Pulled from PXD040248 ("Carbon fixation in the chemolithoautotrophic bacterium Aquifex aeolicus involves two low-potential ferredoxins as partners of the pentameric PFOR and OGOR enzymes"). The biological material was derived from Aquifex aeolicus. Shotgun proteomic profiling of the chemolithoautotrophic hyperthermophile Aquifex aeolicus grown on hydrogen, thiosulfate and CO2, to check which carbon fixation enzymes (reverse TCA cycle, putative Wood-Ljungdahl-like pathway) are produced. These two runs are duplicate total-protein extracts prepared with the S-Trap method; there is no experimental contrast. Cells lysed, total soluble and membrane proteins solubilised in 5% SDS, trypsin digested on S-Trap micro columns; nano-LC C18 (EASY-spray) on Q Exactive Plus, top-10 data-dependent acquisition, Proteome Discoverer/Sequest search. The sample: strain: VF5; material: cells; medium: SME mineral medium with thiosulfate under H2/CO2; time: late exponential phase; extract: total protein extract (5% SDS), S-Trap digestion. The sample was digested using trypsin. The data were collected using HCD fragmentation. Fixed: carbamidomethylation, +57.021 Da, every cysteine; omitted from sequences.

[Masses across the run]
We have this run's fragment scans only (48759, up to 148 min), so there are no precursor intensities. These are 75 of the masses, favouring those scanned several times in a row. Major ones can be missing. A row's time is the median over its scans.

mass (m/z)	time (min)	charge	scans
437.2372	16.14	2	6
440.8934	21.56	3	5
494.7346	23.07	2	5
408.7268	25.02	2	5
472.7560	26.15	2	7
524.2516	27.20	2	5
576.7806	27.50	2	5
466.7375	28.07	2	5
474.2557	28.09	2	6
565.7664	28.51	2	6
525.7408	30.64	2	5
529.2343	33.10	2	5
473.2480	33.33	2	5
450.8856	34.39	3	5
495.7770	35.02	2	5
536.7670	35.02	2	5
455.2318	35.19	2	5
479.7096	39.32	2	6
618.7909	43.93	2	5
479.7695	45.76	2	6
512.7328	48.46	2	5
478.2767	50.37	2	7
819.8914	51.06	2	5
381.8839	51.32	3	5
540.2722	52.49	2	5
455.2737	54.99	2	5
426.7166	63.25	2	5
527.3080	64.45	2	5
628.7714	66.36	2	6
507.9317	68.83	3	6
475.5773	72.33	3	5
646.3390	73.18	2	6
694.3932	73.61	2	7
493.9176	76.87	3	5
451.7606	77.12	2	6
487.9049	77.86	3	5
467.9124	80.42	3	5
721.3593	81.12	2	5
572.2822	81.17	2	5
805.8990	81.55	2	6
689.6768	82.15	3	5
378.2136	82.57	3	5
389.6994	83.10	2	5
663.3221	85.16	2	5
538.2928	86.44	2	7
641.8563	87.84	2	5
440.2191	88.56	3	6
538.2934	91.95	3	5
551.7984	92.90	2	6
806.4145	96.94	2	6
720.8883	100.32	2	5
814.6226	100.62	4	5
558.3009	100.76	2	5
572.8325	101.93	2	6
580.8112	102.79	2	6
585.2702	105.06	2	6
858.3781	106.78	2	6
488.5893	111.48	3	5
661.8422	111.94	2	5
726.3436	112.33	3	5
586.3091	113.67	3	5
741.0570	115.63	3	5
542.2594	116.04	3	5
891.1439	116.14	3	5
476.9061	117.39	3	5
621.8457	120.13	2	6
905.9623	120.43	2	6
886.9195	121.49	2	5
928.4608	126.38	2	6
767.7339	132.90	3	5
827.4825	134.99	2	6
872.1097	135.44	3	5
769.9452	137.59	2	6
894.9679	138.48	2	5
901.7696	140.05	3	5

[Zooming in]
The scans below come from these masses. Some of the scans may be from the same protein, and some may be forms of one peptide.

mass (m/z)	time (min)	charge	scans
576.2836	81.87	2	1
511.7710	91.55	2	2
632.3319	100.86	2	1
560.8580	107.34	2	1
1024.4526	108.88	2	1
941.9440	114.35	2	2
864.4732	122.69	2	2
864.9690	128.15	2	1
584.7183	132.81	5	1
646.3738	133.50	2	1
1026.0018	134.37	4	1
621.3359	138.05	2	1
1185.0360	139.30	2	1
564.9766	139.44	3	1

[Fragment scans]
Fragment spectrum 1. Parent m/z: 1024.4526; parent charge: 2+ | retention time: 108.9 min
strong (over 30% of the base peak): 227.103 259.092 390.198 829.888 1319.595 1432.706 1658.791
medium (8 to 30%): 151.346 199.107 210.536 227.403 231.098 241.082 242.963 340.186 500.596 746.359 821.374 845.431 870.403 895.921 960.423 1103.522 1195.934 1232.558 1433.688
Peak annotations: 390.198 [y3] | 746.359 [y6] | 845.431 [y7] | 1103.522 [y9] | 1232.558 [y10] | 1319.595 [y11] | 1432.706 [y12] | 1658.791 [y14] | 829.888 [y14^2] | 259.092 [b2] | 821.374 [y14-17^2] | 241.082 [b2-18] | 231.098 [a2] | 199.107 [internal PE-28] | 227.103 [internal PE] | 340.186 [internal PEI]
Candidates, best first:
- EEMPEISEEEVNEINEK, probability 99%

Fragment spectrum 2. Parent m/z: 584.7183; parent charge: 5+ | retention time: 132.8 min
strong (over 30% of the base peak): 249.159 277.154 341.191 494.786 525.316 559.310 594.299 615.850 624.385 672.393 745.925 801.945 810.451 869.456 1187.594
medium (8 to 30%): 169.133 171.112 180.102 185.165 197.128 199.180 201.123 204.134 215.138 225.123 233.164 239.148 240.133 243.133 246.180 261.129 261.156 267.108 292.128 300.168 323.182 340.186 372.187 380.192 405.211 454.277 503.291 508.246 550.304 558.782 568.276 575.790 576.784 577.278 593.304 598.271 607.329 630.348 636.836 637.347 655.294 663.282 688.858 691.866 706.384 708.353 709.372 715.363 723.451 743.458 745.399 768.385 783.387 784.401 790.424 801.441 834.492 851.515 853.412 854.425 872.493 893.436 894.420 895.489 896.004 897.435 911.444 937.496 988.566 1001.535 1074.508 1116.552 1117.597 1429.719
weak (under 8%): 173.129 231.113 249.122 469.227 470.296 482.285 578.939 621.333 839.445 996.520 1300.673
Peak annotations: 204.134 [y2] | 341.191 [y3] | 454.277 [y4] | 525.316 [y5] | 624.385 [y6] | 723.451 [y7] | 851.515 [y8] | 988.566 [y9] | 494.786 [y9^2] | 1117.597 [y10] | 559.310 [y10^2] | 615.850 [y11^2] | 672.393 [y12^2] | 745.925 [y13^2] | 810.451 [y14^2] | 895.489 [y16^2] | 277.154 [b2] | 405.211 [b3] | 630.348 [b5] | 872.493 [b7] | 1001.535 [b8] | 1187.594 [b10] | 594.299 [b10^2] | 1300.673 [b11] | 1429.719 [b12] | 715.363 [b12^2] | 323.182 [y3-18] | 834.492 [y8-17] | 550.304 [y10-18^2] | 607.329 [y11-17^2] | 801.441 [y14-18^2] | 801.945 [y14-17^2] | 249.159 [a2] | 171.112 [internal GI] | 215.138 [internal LE-28] | 225.123 [internal LE-18] | 243.133 [internal LE] | 267.108 [internal EH] | 292.128 [internal YQ] | 340.186 [internal PLE] | 380.192 [internal LEH] | 469.227 [internal PLEE] | 598.271 [internal PLEEE] | 655.294 [internal PLEEEG]
Candidates, best first:
- LYQKPLEEEGIEFLLEHQVVAIHGK, probability 99%

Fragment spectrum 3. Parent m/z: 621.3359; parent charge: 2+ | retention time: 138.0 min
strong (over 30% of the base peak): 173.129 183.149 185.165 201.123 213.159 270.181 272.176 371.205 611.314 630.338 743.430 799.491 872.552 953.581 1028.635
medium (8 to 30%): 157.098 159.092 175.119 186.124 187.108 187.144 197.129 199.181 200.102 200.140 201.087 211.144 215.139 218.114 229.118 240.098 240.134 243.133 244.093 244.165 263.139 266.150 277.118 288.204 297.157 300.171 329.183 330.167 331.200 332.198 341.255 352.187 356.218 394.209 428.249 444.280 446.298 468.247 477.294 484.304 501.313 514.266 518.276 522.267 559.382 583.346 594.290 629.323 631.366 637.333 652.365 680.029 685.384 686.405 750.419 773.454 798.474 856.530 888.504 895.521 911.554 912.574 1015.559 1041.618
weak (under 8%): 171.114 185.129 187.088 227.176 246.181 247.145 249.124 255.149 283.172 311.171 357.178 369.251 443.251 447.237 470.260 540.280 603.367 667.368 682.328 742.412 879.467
Peak annotations: 218.114 [y2] | 514.266 [y5] | 611.314 [y6] | 300.171 [b2] | 371.205 [b3] | 631.366 [b5] | 200.102 [y2-18] | 201.087 [y2-17] | 594.290 [y6-17] | 272.176 [a2] | 603.367 [a5] | 159.092 [W immonium]
Candidates, best first:
- WIALFPPAQQA, probability 65%

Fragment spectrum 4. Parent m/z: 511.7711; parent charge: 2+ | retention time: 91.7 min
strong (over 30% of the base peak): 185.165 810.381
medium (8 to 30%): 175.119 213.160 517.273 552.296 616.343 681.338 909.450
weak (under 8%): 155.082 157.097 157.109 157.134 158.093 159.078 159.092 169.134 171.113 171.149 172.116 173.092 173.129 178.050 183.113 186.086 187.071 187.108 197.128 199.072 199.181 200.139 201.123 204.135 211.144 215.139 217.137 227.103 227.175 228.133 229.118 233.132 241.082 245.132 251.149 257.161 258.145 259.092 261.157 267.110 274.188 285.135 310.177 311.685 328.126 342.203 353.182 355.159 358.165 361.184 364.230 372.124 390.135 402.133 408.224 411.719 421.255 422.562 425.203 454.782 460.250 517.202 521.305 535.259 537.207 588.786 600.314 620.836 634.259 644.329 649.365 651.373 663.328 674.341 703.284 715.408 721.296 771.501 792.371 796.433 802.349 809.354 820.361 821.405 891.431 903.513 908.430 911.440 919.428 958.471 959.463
Peak annotations: 175.119 [y1] | 274.188 [y2] | 421.255 [y3] | 552.296 [y4] | 681.338 [y5] | 810.381 [y6] | 909.450 [y7] | 213.160 [b2] | 342.203 [b3] | 157.109 [y1-18] | 158.093 [y1-17] | 257.161 [y2-17] | 663.328 [y5-18] | 792.371 [y6-18] | 891.431 [y7-18] | 185.165 [a2] | 201.123 [internal VE-28] | 229.118 [internal VE] | 241.082 [internal EE-18] | 259.092 [internal EE] | 372.124 [internal EEM-18] | 390.135 [internal EEM]
Candidates, best first:
- LVEEMFVR, probability 99%
Likely interfering peptide: FHEGYSVVVGVGER (3+), giving 285.135 [b2] | 361.184 [y3] | 460.250 [y4] | 517.273 [y5] | 616.343 [y6] | 634.259 [b5] | 715.408 [y7] | 721.296 [b6] | 820.361 [b7] | 919.428 [b8]

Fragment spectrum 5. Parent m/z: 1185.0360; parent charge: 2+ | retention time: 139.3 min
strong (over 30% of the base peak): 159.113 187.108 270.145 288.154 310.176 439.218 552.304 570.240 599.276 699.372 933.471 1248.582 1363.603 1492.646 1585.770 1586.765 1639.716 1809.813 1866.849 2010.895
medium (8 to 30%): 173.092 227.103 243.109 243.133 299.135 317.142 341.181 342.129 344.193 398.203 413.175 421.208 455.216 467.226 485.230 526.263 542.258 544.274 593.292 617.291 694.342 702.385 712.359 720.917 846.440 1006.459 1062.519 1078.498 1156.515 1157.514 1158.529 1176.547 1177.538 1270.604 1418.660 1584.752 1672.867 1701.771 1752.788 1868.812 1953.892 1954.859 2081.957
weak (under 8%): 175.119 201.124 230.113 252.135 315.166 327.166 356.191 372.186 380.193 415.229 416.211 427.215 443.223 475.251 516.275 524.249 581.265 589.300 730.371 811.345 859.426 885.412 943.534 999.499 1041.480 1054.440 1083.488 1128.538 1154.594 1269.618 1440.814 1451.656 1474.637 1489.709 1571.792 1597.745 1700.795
Peak annotations: 310.176 [y2] | 439.218 [y3] | 552.304 [y4] | 699.372 [y5] | 846.440 [y6] | 933.471 [y7] | 1062.519 [y8] | 1177.538 [y9] | 1248.582 [y10] | 1363.603 [y11] | 1492.646 [y12] | 1639.716 [y13] | 1752.788 [y14] | 1809.813 [y15] | 1866.849 [y16] | 1953.892 [y17] | 2010.895 [y18] | 2081.957 [y19] | 1041.480 [y19^2] | 187.108 [b2] | 288.154 [b3] | 416.211 [b5] | 617.291 [b8] | 730.371 [b9] | 421.208 [y3-18] | 1474.637 [y12-18] | 811.345 [y13-18^2] | 1083.488 [y20-17^2] | 270.145 [b3-18] | 341.181 [b4-18] | 398.203 [b5-18] | 485.230 [b6-18] | 542.258 [b7-18] | 599.276 [b8-18] | 712.359 [b9-18] | 859.426 [b10-18] | 159.113 [a2] | 1176.547 [prec-17^2] | 173.092 [internal TA] | 201.124 [internal VT] | 230.113 [internal TAG] | 243.133 [internal LE] | 315.166 [internal SGGL]
Candidates, best first:
- SVTAGSGGLFEDADESFFLEYK, probability 90%

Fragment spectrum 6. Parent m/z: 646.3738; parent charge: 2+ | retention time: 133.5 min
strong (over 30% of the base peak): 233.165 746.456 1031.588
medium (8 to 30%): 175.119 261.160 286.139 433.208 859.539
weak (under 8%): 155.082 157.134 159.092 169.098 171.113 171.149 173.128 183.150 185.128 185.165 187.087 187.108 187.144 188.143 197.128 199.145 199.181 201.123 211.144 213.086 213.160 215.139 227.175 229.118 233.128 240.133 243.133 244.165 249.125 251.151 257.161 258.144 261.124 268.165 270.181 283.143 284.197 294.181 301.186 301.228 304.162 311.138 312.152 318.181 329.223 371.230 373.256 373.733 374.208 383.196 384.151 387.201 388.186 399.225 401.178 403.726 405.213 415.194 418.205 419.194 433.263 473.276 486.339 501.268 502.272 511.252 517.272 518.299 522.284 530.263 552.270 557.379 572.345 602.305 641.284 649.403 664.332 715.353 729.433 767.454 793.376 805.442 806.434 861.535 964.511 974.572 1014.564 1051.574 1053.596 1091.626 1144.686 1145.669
Peak annotations: 175.119 [y1] | 373.256 [y3] | 486.339 [y4] | 649.403 [y5] | 746.456 [y6] | 373.733 [y6^2] | 859.539 [y7] | 974.572 [y8] | 1031.588 [y9] | 261.160 [b2] | 318.181 [b3] | 433.208 [b4] | 257.161 [y2-17] | 729.433 [y6-17] | 1014.564 [y9-17] | 415.194 [b4-18] | 233.165 [a2] | 405.213 [a4] | 171.113 [internal LG] | 171.149 [internal VV-28] | 183.150 [internal IP-28] | 185.165 [internal IV-28] | 199.145 [internal VV] | 201.123 [internal DI-28] | 211.144 [internal IP] | 213.160 [internal IV] | 229.118 [internal DI] | 233.128 [internal PY-28] | 261.124 [internal PY] | 286.139 [internal LGD] | 374.208 [internal IPY] | 399.225 [internal LGDI] | 473.276 [internal PYIV] | 572.345 [internal PYIVV]
Candidates, best first:
- FLGDIPYIVVR, probability 99%

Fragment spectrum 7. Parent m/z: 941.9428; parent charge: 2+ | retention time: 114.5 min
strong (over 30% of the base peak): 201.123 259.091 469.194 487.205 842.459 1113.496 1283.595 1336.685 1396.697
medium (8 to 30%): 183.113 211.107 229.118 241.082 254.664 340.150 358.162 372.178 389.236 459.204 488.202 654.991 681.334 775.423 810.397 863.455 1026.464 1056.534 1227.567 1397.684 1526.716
Peak annotations: 389.236 [y3] | 681.334 [y5] | 810.397 [y6] | 1026.464 [y8] | 1113.496 [y9] | 1283.595 [y11] | 1396.697 [y12] | 229.118 [b2] | 358.162 [b3] | 487.205 [b4] | 211.107 [b2-18] | 340.150 [b3-18] | 469.194 [b4-18] | 201.123 [a2] | 241.082 [internal EE-18] | 259.091 [internal EE] | 372.178 [internal EEI]
Candidates, best first:
- EVEEIGISSEEYEELK, probability 99%

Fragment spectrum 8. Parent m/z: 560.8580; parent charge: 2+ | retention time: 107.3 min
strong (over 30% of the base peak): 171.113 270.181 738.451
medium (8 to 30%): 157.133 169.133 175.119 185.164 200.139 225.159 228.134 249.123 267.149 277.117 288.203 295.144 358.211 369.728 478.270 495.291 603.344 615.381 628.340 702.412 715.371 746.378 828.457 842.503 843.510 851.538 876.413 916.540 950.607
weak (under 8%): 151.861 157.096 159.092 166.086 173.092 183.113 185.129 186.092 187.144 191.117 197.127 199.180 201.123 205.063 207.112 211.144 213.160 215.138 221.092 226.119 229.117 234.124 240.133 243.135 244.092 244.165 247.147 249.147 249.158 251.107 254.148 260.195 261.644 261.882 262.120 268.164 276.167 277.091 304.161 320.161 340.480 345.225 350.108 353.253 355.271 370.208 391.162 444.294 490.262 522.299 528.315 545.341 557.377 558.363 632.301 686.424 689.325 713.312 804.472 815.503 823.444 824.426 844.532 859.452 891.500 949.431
Peak annotations: 244.165 [y2] | 358.211 [y3] | 528.315 [y5] | 738.451 [y7] | 369.728 [y7^2] | 851.538 [y8] | 950.607 [y9] | 171.113 [b2] | 270.181 [b3] | 268.164 [internal PLG] | 495.291 [internal PLGLN]
Candidates, best first:
- AVVIPLGLNPK, probability 99%
Likely interfering peptide: FENIGAQLVK (2+), giving 277.117 [b2] | 391.162 [b3] | 558.363 [y5] | 615.381 [y6] | 632.301 [b6]

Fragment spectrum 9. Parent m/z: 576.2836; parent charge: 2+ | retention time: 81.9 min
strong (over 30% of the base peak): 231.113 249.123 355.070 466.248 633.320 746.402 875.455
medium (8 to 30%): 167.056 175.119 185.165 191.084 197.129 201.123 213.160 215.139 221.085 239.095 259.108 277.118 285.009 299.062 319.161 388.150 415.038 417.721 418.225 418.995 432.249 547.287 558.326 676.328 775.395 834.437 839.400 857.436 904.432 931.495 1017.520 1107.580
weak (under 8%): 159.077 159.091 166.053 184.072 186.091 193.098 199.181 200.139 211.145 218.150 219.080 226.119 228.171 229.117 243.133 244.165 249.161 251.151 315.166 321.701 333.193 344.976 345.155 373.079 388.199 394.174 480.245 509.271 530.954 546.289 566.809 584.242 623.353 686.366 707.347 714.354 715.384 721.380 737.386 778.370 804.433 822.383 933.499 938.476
Peak annotations: 319.161 [y3] | 432.249 [y4] | 546.289 [y5] | 633.320 [y6] | 746.402 [y7] | 875.455 [y8] | 277.118 [b2] | 857.436 [y8-18] | 259.108 [b2-18] | 388.150 [b3-18] | 249.123 [a2] | 315.166 [internal ISN]
Candidates, best first:
- EFEISNIGDK, probability 99%

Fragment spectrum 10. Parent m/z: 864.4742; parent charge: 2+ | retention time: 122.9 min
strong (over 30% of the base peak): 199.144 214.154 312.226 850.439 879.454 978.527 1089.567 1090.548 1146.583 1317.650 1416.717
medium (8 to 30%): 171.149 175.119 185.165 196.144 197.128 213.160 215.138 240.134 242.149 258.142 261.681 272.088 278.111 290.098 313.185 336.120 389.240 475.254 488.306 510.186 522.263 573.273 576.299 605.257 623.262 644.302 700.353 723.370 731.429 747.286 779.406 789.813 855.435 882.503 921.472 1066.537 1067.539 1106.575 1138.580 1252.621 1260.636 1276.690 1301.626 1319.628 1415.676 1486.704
Peak annotations: 175.119 [y1] | 522.263 [y4] | 779.406 [y7] | 850.439 [y8] | 921.472 [y9] | 1089.567 [y11] | 1146.583 [y12] | 1260.636 [y13] | 1317.650 [y14] | 1416.717 [y15] | 199.144 [b2] | 312.226 [b3] | 700.353 [y15-17^2] | 171.149 [a2] | 185.165 [internal VI-28] | 213.160 [internal VI] | 240.134 [internal PAA] | 258.142 [internal SAV]
Candidates, best first:
- VVIVGNGPAAASAVEAFR, probability 99%
Likely interfering peptide: QIAYNAGYDGSVVLEK (2+), giving 242.149 [b2] | 313.185 [b3] | 389.240 [y3] | 488.306 [y4] | 731.429 [y7] | 1066.537 [y10]

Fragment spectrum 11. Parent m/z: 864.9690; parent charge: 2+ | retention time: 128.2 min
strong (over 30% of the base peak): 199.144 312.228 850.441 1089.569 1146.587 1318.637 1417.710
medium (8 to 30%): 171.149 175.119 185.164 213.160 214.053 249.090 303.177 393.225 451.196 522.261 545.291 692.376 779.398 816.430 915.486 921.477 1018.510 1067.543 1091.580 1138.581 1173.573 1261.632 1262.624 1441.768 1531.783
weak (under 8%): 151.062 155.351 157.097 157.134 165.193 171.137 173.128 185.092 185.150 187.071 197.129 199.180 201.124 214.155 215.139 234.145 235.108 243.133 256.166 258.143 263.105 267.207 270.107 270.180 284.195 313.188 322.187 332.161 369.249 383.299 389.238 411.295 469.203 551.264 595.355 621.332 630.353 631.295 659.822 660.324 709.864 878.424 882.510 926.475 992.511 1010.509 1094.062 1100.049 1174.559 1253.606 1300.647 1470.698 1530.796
Compared with scan 10, this peptide measures about 0.99 Da heavier. Shared peaks include scan 10's b3, y1, y4, y7, y8, y9, y11 and y12. Shifted by that mass: that scan's y13 to 1261.632, y14 to 1318.637, y15 to 1417.710.
Peak annotations: 175.119 [y1] | 322.187 [y2] | 393.225 [y3] | 522.261 [y4] | 621.332 [y5] | 692.376 [y6] | 779.398 [y7] | 850.441 [y8] | 921.477 [y9] | 992.511 [y10] | 1089.569 [y11] | 545.291 [y11^2] | 1146.587 [y12] | 1261.632 [y13] | 1318.637 [y14] | 659.822 [y14^2] | 1417.710 [y15] | 1530.796 [y16] | 199.144 [b2] | 312.228 [b3] | 411.295 [b4] | 1300.647 [y14-18] | 1091.580 [b13-17] | 171.149 [a2] | 383.299 [a4] | 157.097 [internal VG] | 185.164 [internal VI-28] | 213.160 [internal VI] | 258.143 [internal SAV] | 270.107 [internal N[Deamidated]GP] | 270.180 [internal IVG] | 369.249 [internal VIVG] | 660.324 [y14^2 isotope]
Candidates, best first:
- VVIVGN[Deamidated]GPAAASAVEAFR, probability 99%

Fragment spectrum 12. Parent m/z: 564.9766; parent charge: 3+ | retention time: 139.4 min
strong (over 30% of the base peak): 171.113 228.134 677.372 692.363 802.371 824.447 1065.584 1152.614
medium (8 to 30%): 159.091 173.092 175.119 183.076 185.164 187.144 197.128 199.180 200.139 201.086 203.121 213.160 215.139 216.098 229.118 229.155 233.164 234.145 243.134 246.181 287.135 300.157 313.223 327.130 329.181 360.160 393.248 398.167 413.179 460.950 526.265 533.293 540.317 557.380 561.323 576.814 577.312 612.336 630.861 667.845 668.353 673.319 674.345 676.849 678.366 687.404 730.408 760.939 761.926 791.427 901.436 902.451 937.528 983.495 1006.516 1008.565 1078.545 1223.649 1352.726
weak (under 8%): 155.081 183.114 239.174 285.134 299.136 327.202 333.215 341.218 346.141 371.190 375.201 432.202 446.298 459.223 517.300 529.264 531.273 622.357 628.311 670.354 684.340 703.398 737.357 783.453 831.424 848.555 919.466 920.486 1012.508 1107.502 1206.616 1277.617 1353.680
Peak annotations: 246.181 [y2] | 393.248 [y3] | 197.128 [y3^2] | 540.317 [y4] | 677.372 [y5] | 824.447 [y6] | 937.528 [y7] | 1008.565 [y8] | 1065.584 [y9] | 533.293 [y9^2] | 1152.614 [y10] | 576.814 [y10^2] | 1223.649 [y11] | 612.336 [y11^2] | 676.849 [y12^2] | 171.113 [b2] | 228.134 [b3] | 341.218 [b4] | 577.312 [b12^2] | 229.155 [y2-17] | 1206.616 [y11-17] | 667.845 [y12-18^2] | 200.139 [a3] | 313.223 [a4] | 173.092 [internal EA-28] | 183.076 [internal EA-18] | 201.086 [internal EA] | 215.139 [internal LE-28] | 216.098 [internal ASG] | 243.134 [internal LE] | 285.134 [internal FH] | 287.135 [internal ASGA] | 300.157 [internal GLE] | 329.181 [internal SGAL] | 371.190 [internal GLEA] | 432.202 [internal FHF] | 531.273 [internal HFFV]
Candidates, best first:
- GLGLEASGALFHFFVK, probability 99%
Likely interfering peptide: SSTHIFEVVMDLVSK (3+), giving 234.145 [y2] | 333.215 [y3] | 413.179 [b4] | 446.298 [y4] | 526.265 [b5] | 561.323 [y5] | 692.363 [y6] | 791.427 [y7] | 802.371 [b7] | 901.436 [b8]

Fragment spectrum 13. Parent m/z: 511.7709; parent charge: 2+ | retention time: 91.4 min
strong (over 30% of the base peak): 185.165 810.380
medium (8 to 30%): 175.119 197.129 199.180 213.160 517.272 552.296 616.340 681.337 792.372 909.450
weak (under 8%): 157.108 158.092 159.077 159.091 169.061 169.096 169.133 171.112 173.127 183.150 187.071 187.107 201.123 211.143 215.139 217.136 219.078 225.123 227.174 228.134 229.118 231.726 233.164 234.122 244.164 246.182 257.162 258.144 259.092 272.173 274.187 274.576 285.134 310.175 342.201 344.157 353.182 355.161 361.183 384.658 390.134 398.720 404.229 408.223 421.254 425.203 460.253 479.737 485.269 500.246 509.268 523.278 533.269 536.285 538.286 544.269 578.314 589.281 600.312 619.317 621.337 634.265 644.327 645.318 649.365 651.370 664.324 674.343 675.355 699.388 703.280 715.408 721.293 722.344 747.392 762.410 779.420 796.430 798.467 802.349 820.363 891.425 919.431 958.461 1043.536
Same precursor as scan 4 and at about the same time. The peaks in common include that scan's b3, y1, y2, y3, y4, y5, y6 and y7.
Peak annotations: 175.119 [y1] | 274.187 [y2] | 421.254 [y3] | 552.296 [y4] | 681.337 [y5] | 810.380 [y6] | 909.450 [y7] | 213.160 [b2] | 342.201 [b3] | 157.108 [y1-18] | 158.092 [y1-17] | 257.162 [y2-17] | 404.229 [y3-17] | 792.372 [y6-18] | 185.165 [a2] | 201.123 [internal VE-28] | 229.118 [internal VE] | 259.092 [internal EE] | 390.134 [internal EEM]
Candidates, best first:
- LVEEMFVR, probability 99%
Likely interfering peptide: FHEGYSVVVGVGER (3+), giving 285.134 [b2] | 361.183 [y3] | 460.253 [y4] | 517.272 [y5] | 616.340 [y6] | 634.265 [b5] | 715.408 [y7] | 721.293 [b6] | 820.363 [b7] | 919.431 [b8]

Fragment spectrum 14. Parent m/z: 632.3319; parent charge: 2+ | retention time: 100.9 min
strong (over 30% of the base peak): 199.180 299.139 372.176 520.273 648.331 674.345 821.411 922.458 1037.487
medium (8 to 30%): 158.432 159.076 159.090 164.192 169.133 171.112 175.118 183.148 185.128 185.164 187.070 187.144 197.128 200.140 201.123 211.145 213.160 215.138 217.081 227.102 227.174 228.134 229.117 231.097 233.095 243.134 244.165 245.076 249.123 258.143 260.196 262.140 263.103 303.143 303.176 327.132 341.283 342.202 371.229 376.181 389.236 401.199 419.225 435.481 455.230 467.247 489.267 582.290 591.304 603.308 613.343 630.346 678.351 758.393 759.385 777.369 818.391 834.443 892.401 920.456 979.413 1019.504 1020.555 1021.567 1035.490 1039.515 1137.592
Peak annotations: 262.140 [y2] | 376.181 [y3] | 489.267 [y4] | 603.308 [y5] | 674.345 [y6] | 821.411 [y7] | 922.458 [y8] | 1037.487 [y9] | 227.174 [b2] | 342.202 [b3] | 199.180 [a2]
Candidates, best first:
- LLDTFANLNDK, probability 99%
Likely interfering peptide: YYVGVFDASDEGATSNAK (3+), giving 327.132 [b2] | 419.225 [y4] | 520.273 [y5] | 582.290 [b5] | 591.304 [y6] | 648.331 [y7] | 777.369 [y8] | 892.401 [y9]

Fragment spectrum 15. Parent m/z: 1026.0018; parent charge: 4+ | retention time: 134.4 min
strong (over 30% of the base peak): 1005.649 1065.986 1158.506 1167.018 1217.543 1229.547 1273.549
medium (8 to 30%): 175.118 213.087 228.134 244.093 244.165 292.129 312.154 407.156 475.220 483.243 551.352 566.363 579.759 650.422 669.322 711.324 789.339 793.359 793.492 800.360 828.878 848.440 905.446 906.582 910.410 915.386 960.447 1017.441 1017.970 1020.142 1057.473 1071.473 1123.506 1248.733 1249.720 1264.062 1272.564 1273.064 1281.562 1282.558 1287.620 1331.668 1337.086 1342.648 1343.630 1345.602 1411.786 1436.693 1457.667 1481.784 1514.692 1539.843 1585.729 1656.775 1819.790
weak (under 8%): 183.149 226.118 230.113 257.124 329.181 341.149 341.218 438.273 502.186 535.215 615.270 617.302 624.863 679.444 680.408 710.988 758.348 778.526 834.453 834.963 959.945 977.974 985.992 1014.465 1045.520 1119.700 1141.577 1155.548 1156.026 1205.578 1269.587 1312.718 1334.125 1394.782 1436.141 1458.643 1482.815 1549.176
Peak annotations: 175.118 [y1] | 483.243 [y4] | 669.322 [y5] | 800.360 [y6] | 915.386 [y7] | 1014.465 [y8] | 1071.473 [y9] | 1158.506 [y10] | 579.759 [y10^2] | 1229.547 [y11] | 615.270 [y11^2] | 1342.648 [y12] | 1457.667 [y13] | 1514.692 [y14] | 1585.729 [y15] | 793.359 [y15^2] | 1656.775 [y16] | 828.878 [y16^2] | 1819.790 [y17] | 910.410 [y17^2] | 959.945 [y18^2] | 1017.441 [y19^2] | 1065.986 [y20^2] | 710.988 [y20^3] | 1123.506 [y21^2] | 1167.018 [y22^2] | 1217.543 [y23^2] | 1281.562 [y24^2] | 1345.602 [y25^2] | 228.134 [b2] | 566.363 [b5] | 680.408 [b7] | 793.492 [b8] | 906.582 [b9] | 1005.649 [b10] | 1119.700 [b11] | 1248.733 [b12] | 624.863 [b12^2] | 1411.786 [b13] | 1539.843 [b14] | 834.453 [b15^2] | 1141.577 [b21^2] | 1436.693 [b27^2] | 1057.473 [y20-17^2] | 1272.564 [y24-18^2] | 1273.064 [y24-17^2] | 1337.086 [y25-17^2] | 551.352 [b11-18^2] | 1394.782 [b13-17] | 213.087 [internal DP] | 230.113 [internal QT] | 244.093 [internal NE] | 257.124 [internal QQ] | 292.129 [internal YQ] | 312.154 [internal PDV] | 329.181 [internal IASG] | 341.218 [internal IGGI] | 407.156 [internal NEY] | 438.273 [internal PIGGI] | 475.220 [internal PDVY] | 535.215 [internal NEYQ] | 711.324 [y20^3 isotope] | 960.447 [y18^2 isotope]
Candidates, best first:
- LNKPIGGILVNEYQQTSDPDVYAAGDIASGVDMWGNHR, probability 99%

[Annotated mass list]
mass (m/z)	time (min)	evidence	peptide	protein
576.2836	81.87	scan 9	EFEISNIGDK	mtfC
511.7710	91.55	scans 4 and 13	LVEEMFVR	nox
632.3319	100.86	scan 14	LLDTFANLNDK	recN
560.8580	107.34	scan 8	AVVIPLGLNPK	mtfC
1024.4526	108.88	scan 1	EEMPEISEEEVNEINEK	recN
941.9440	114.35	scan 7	EVEEIGISSEEYEELK	recN
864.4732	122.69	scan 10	VVIVGNGPAAASAVEAFR	nox
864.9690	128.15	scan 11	VVIVGN[Deamidated]GPAAASAVEAFR	nox
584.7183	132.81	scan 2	LYQKPLEEEGIEFLLEHQVVAIHGK	nox
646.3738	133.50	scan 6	FLGDIPYIVVR	recN
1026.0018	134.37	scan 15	LNKPIGGILVNEYQQTSDPDVYAAGDIASGVDMWGNHR	nox
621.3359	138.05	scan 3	WIALFPPAQQA (uncertain)	nox, if the peptide is right
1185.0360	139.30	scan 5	SVTAGSGGLFEDADESFFLEYK	nox
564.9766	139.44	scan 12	GLGLEASGALFHFFVK	nox

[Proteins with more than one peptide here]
- Scans 1, 6, 7 and 14: 4 peptides of DNA repair protein RecN (recN, O66834). These scans cover residues 121-131, 172-187, 261-277 and 476-486 of its 520 residues.
- Scans 2, 4, 5, 10, 11, 12, 13 and 15: 6 peptides of NADH oxidase (nox, O67007). These scans cover residues 3-20, 191-215, 266-303, 342-363, 415-430 and 442-449 of its 474 residues. Scan 3 may belong here too.
- Scans 8 and 9: 2 peptides of Mannosyltransferase C (mtfC, O66802). These scans cover residues 159-169 and 349-358 of its 368 residues.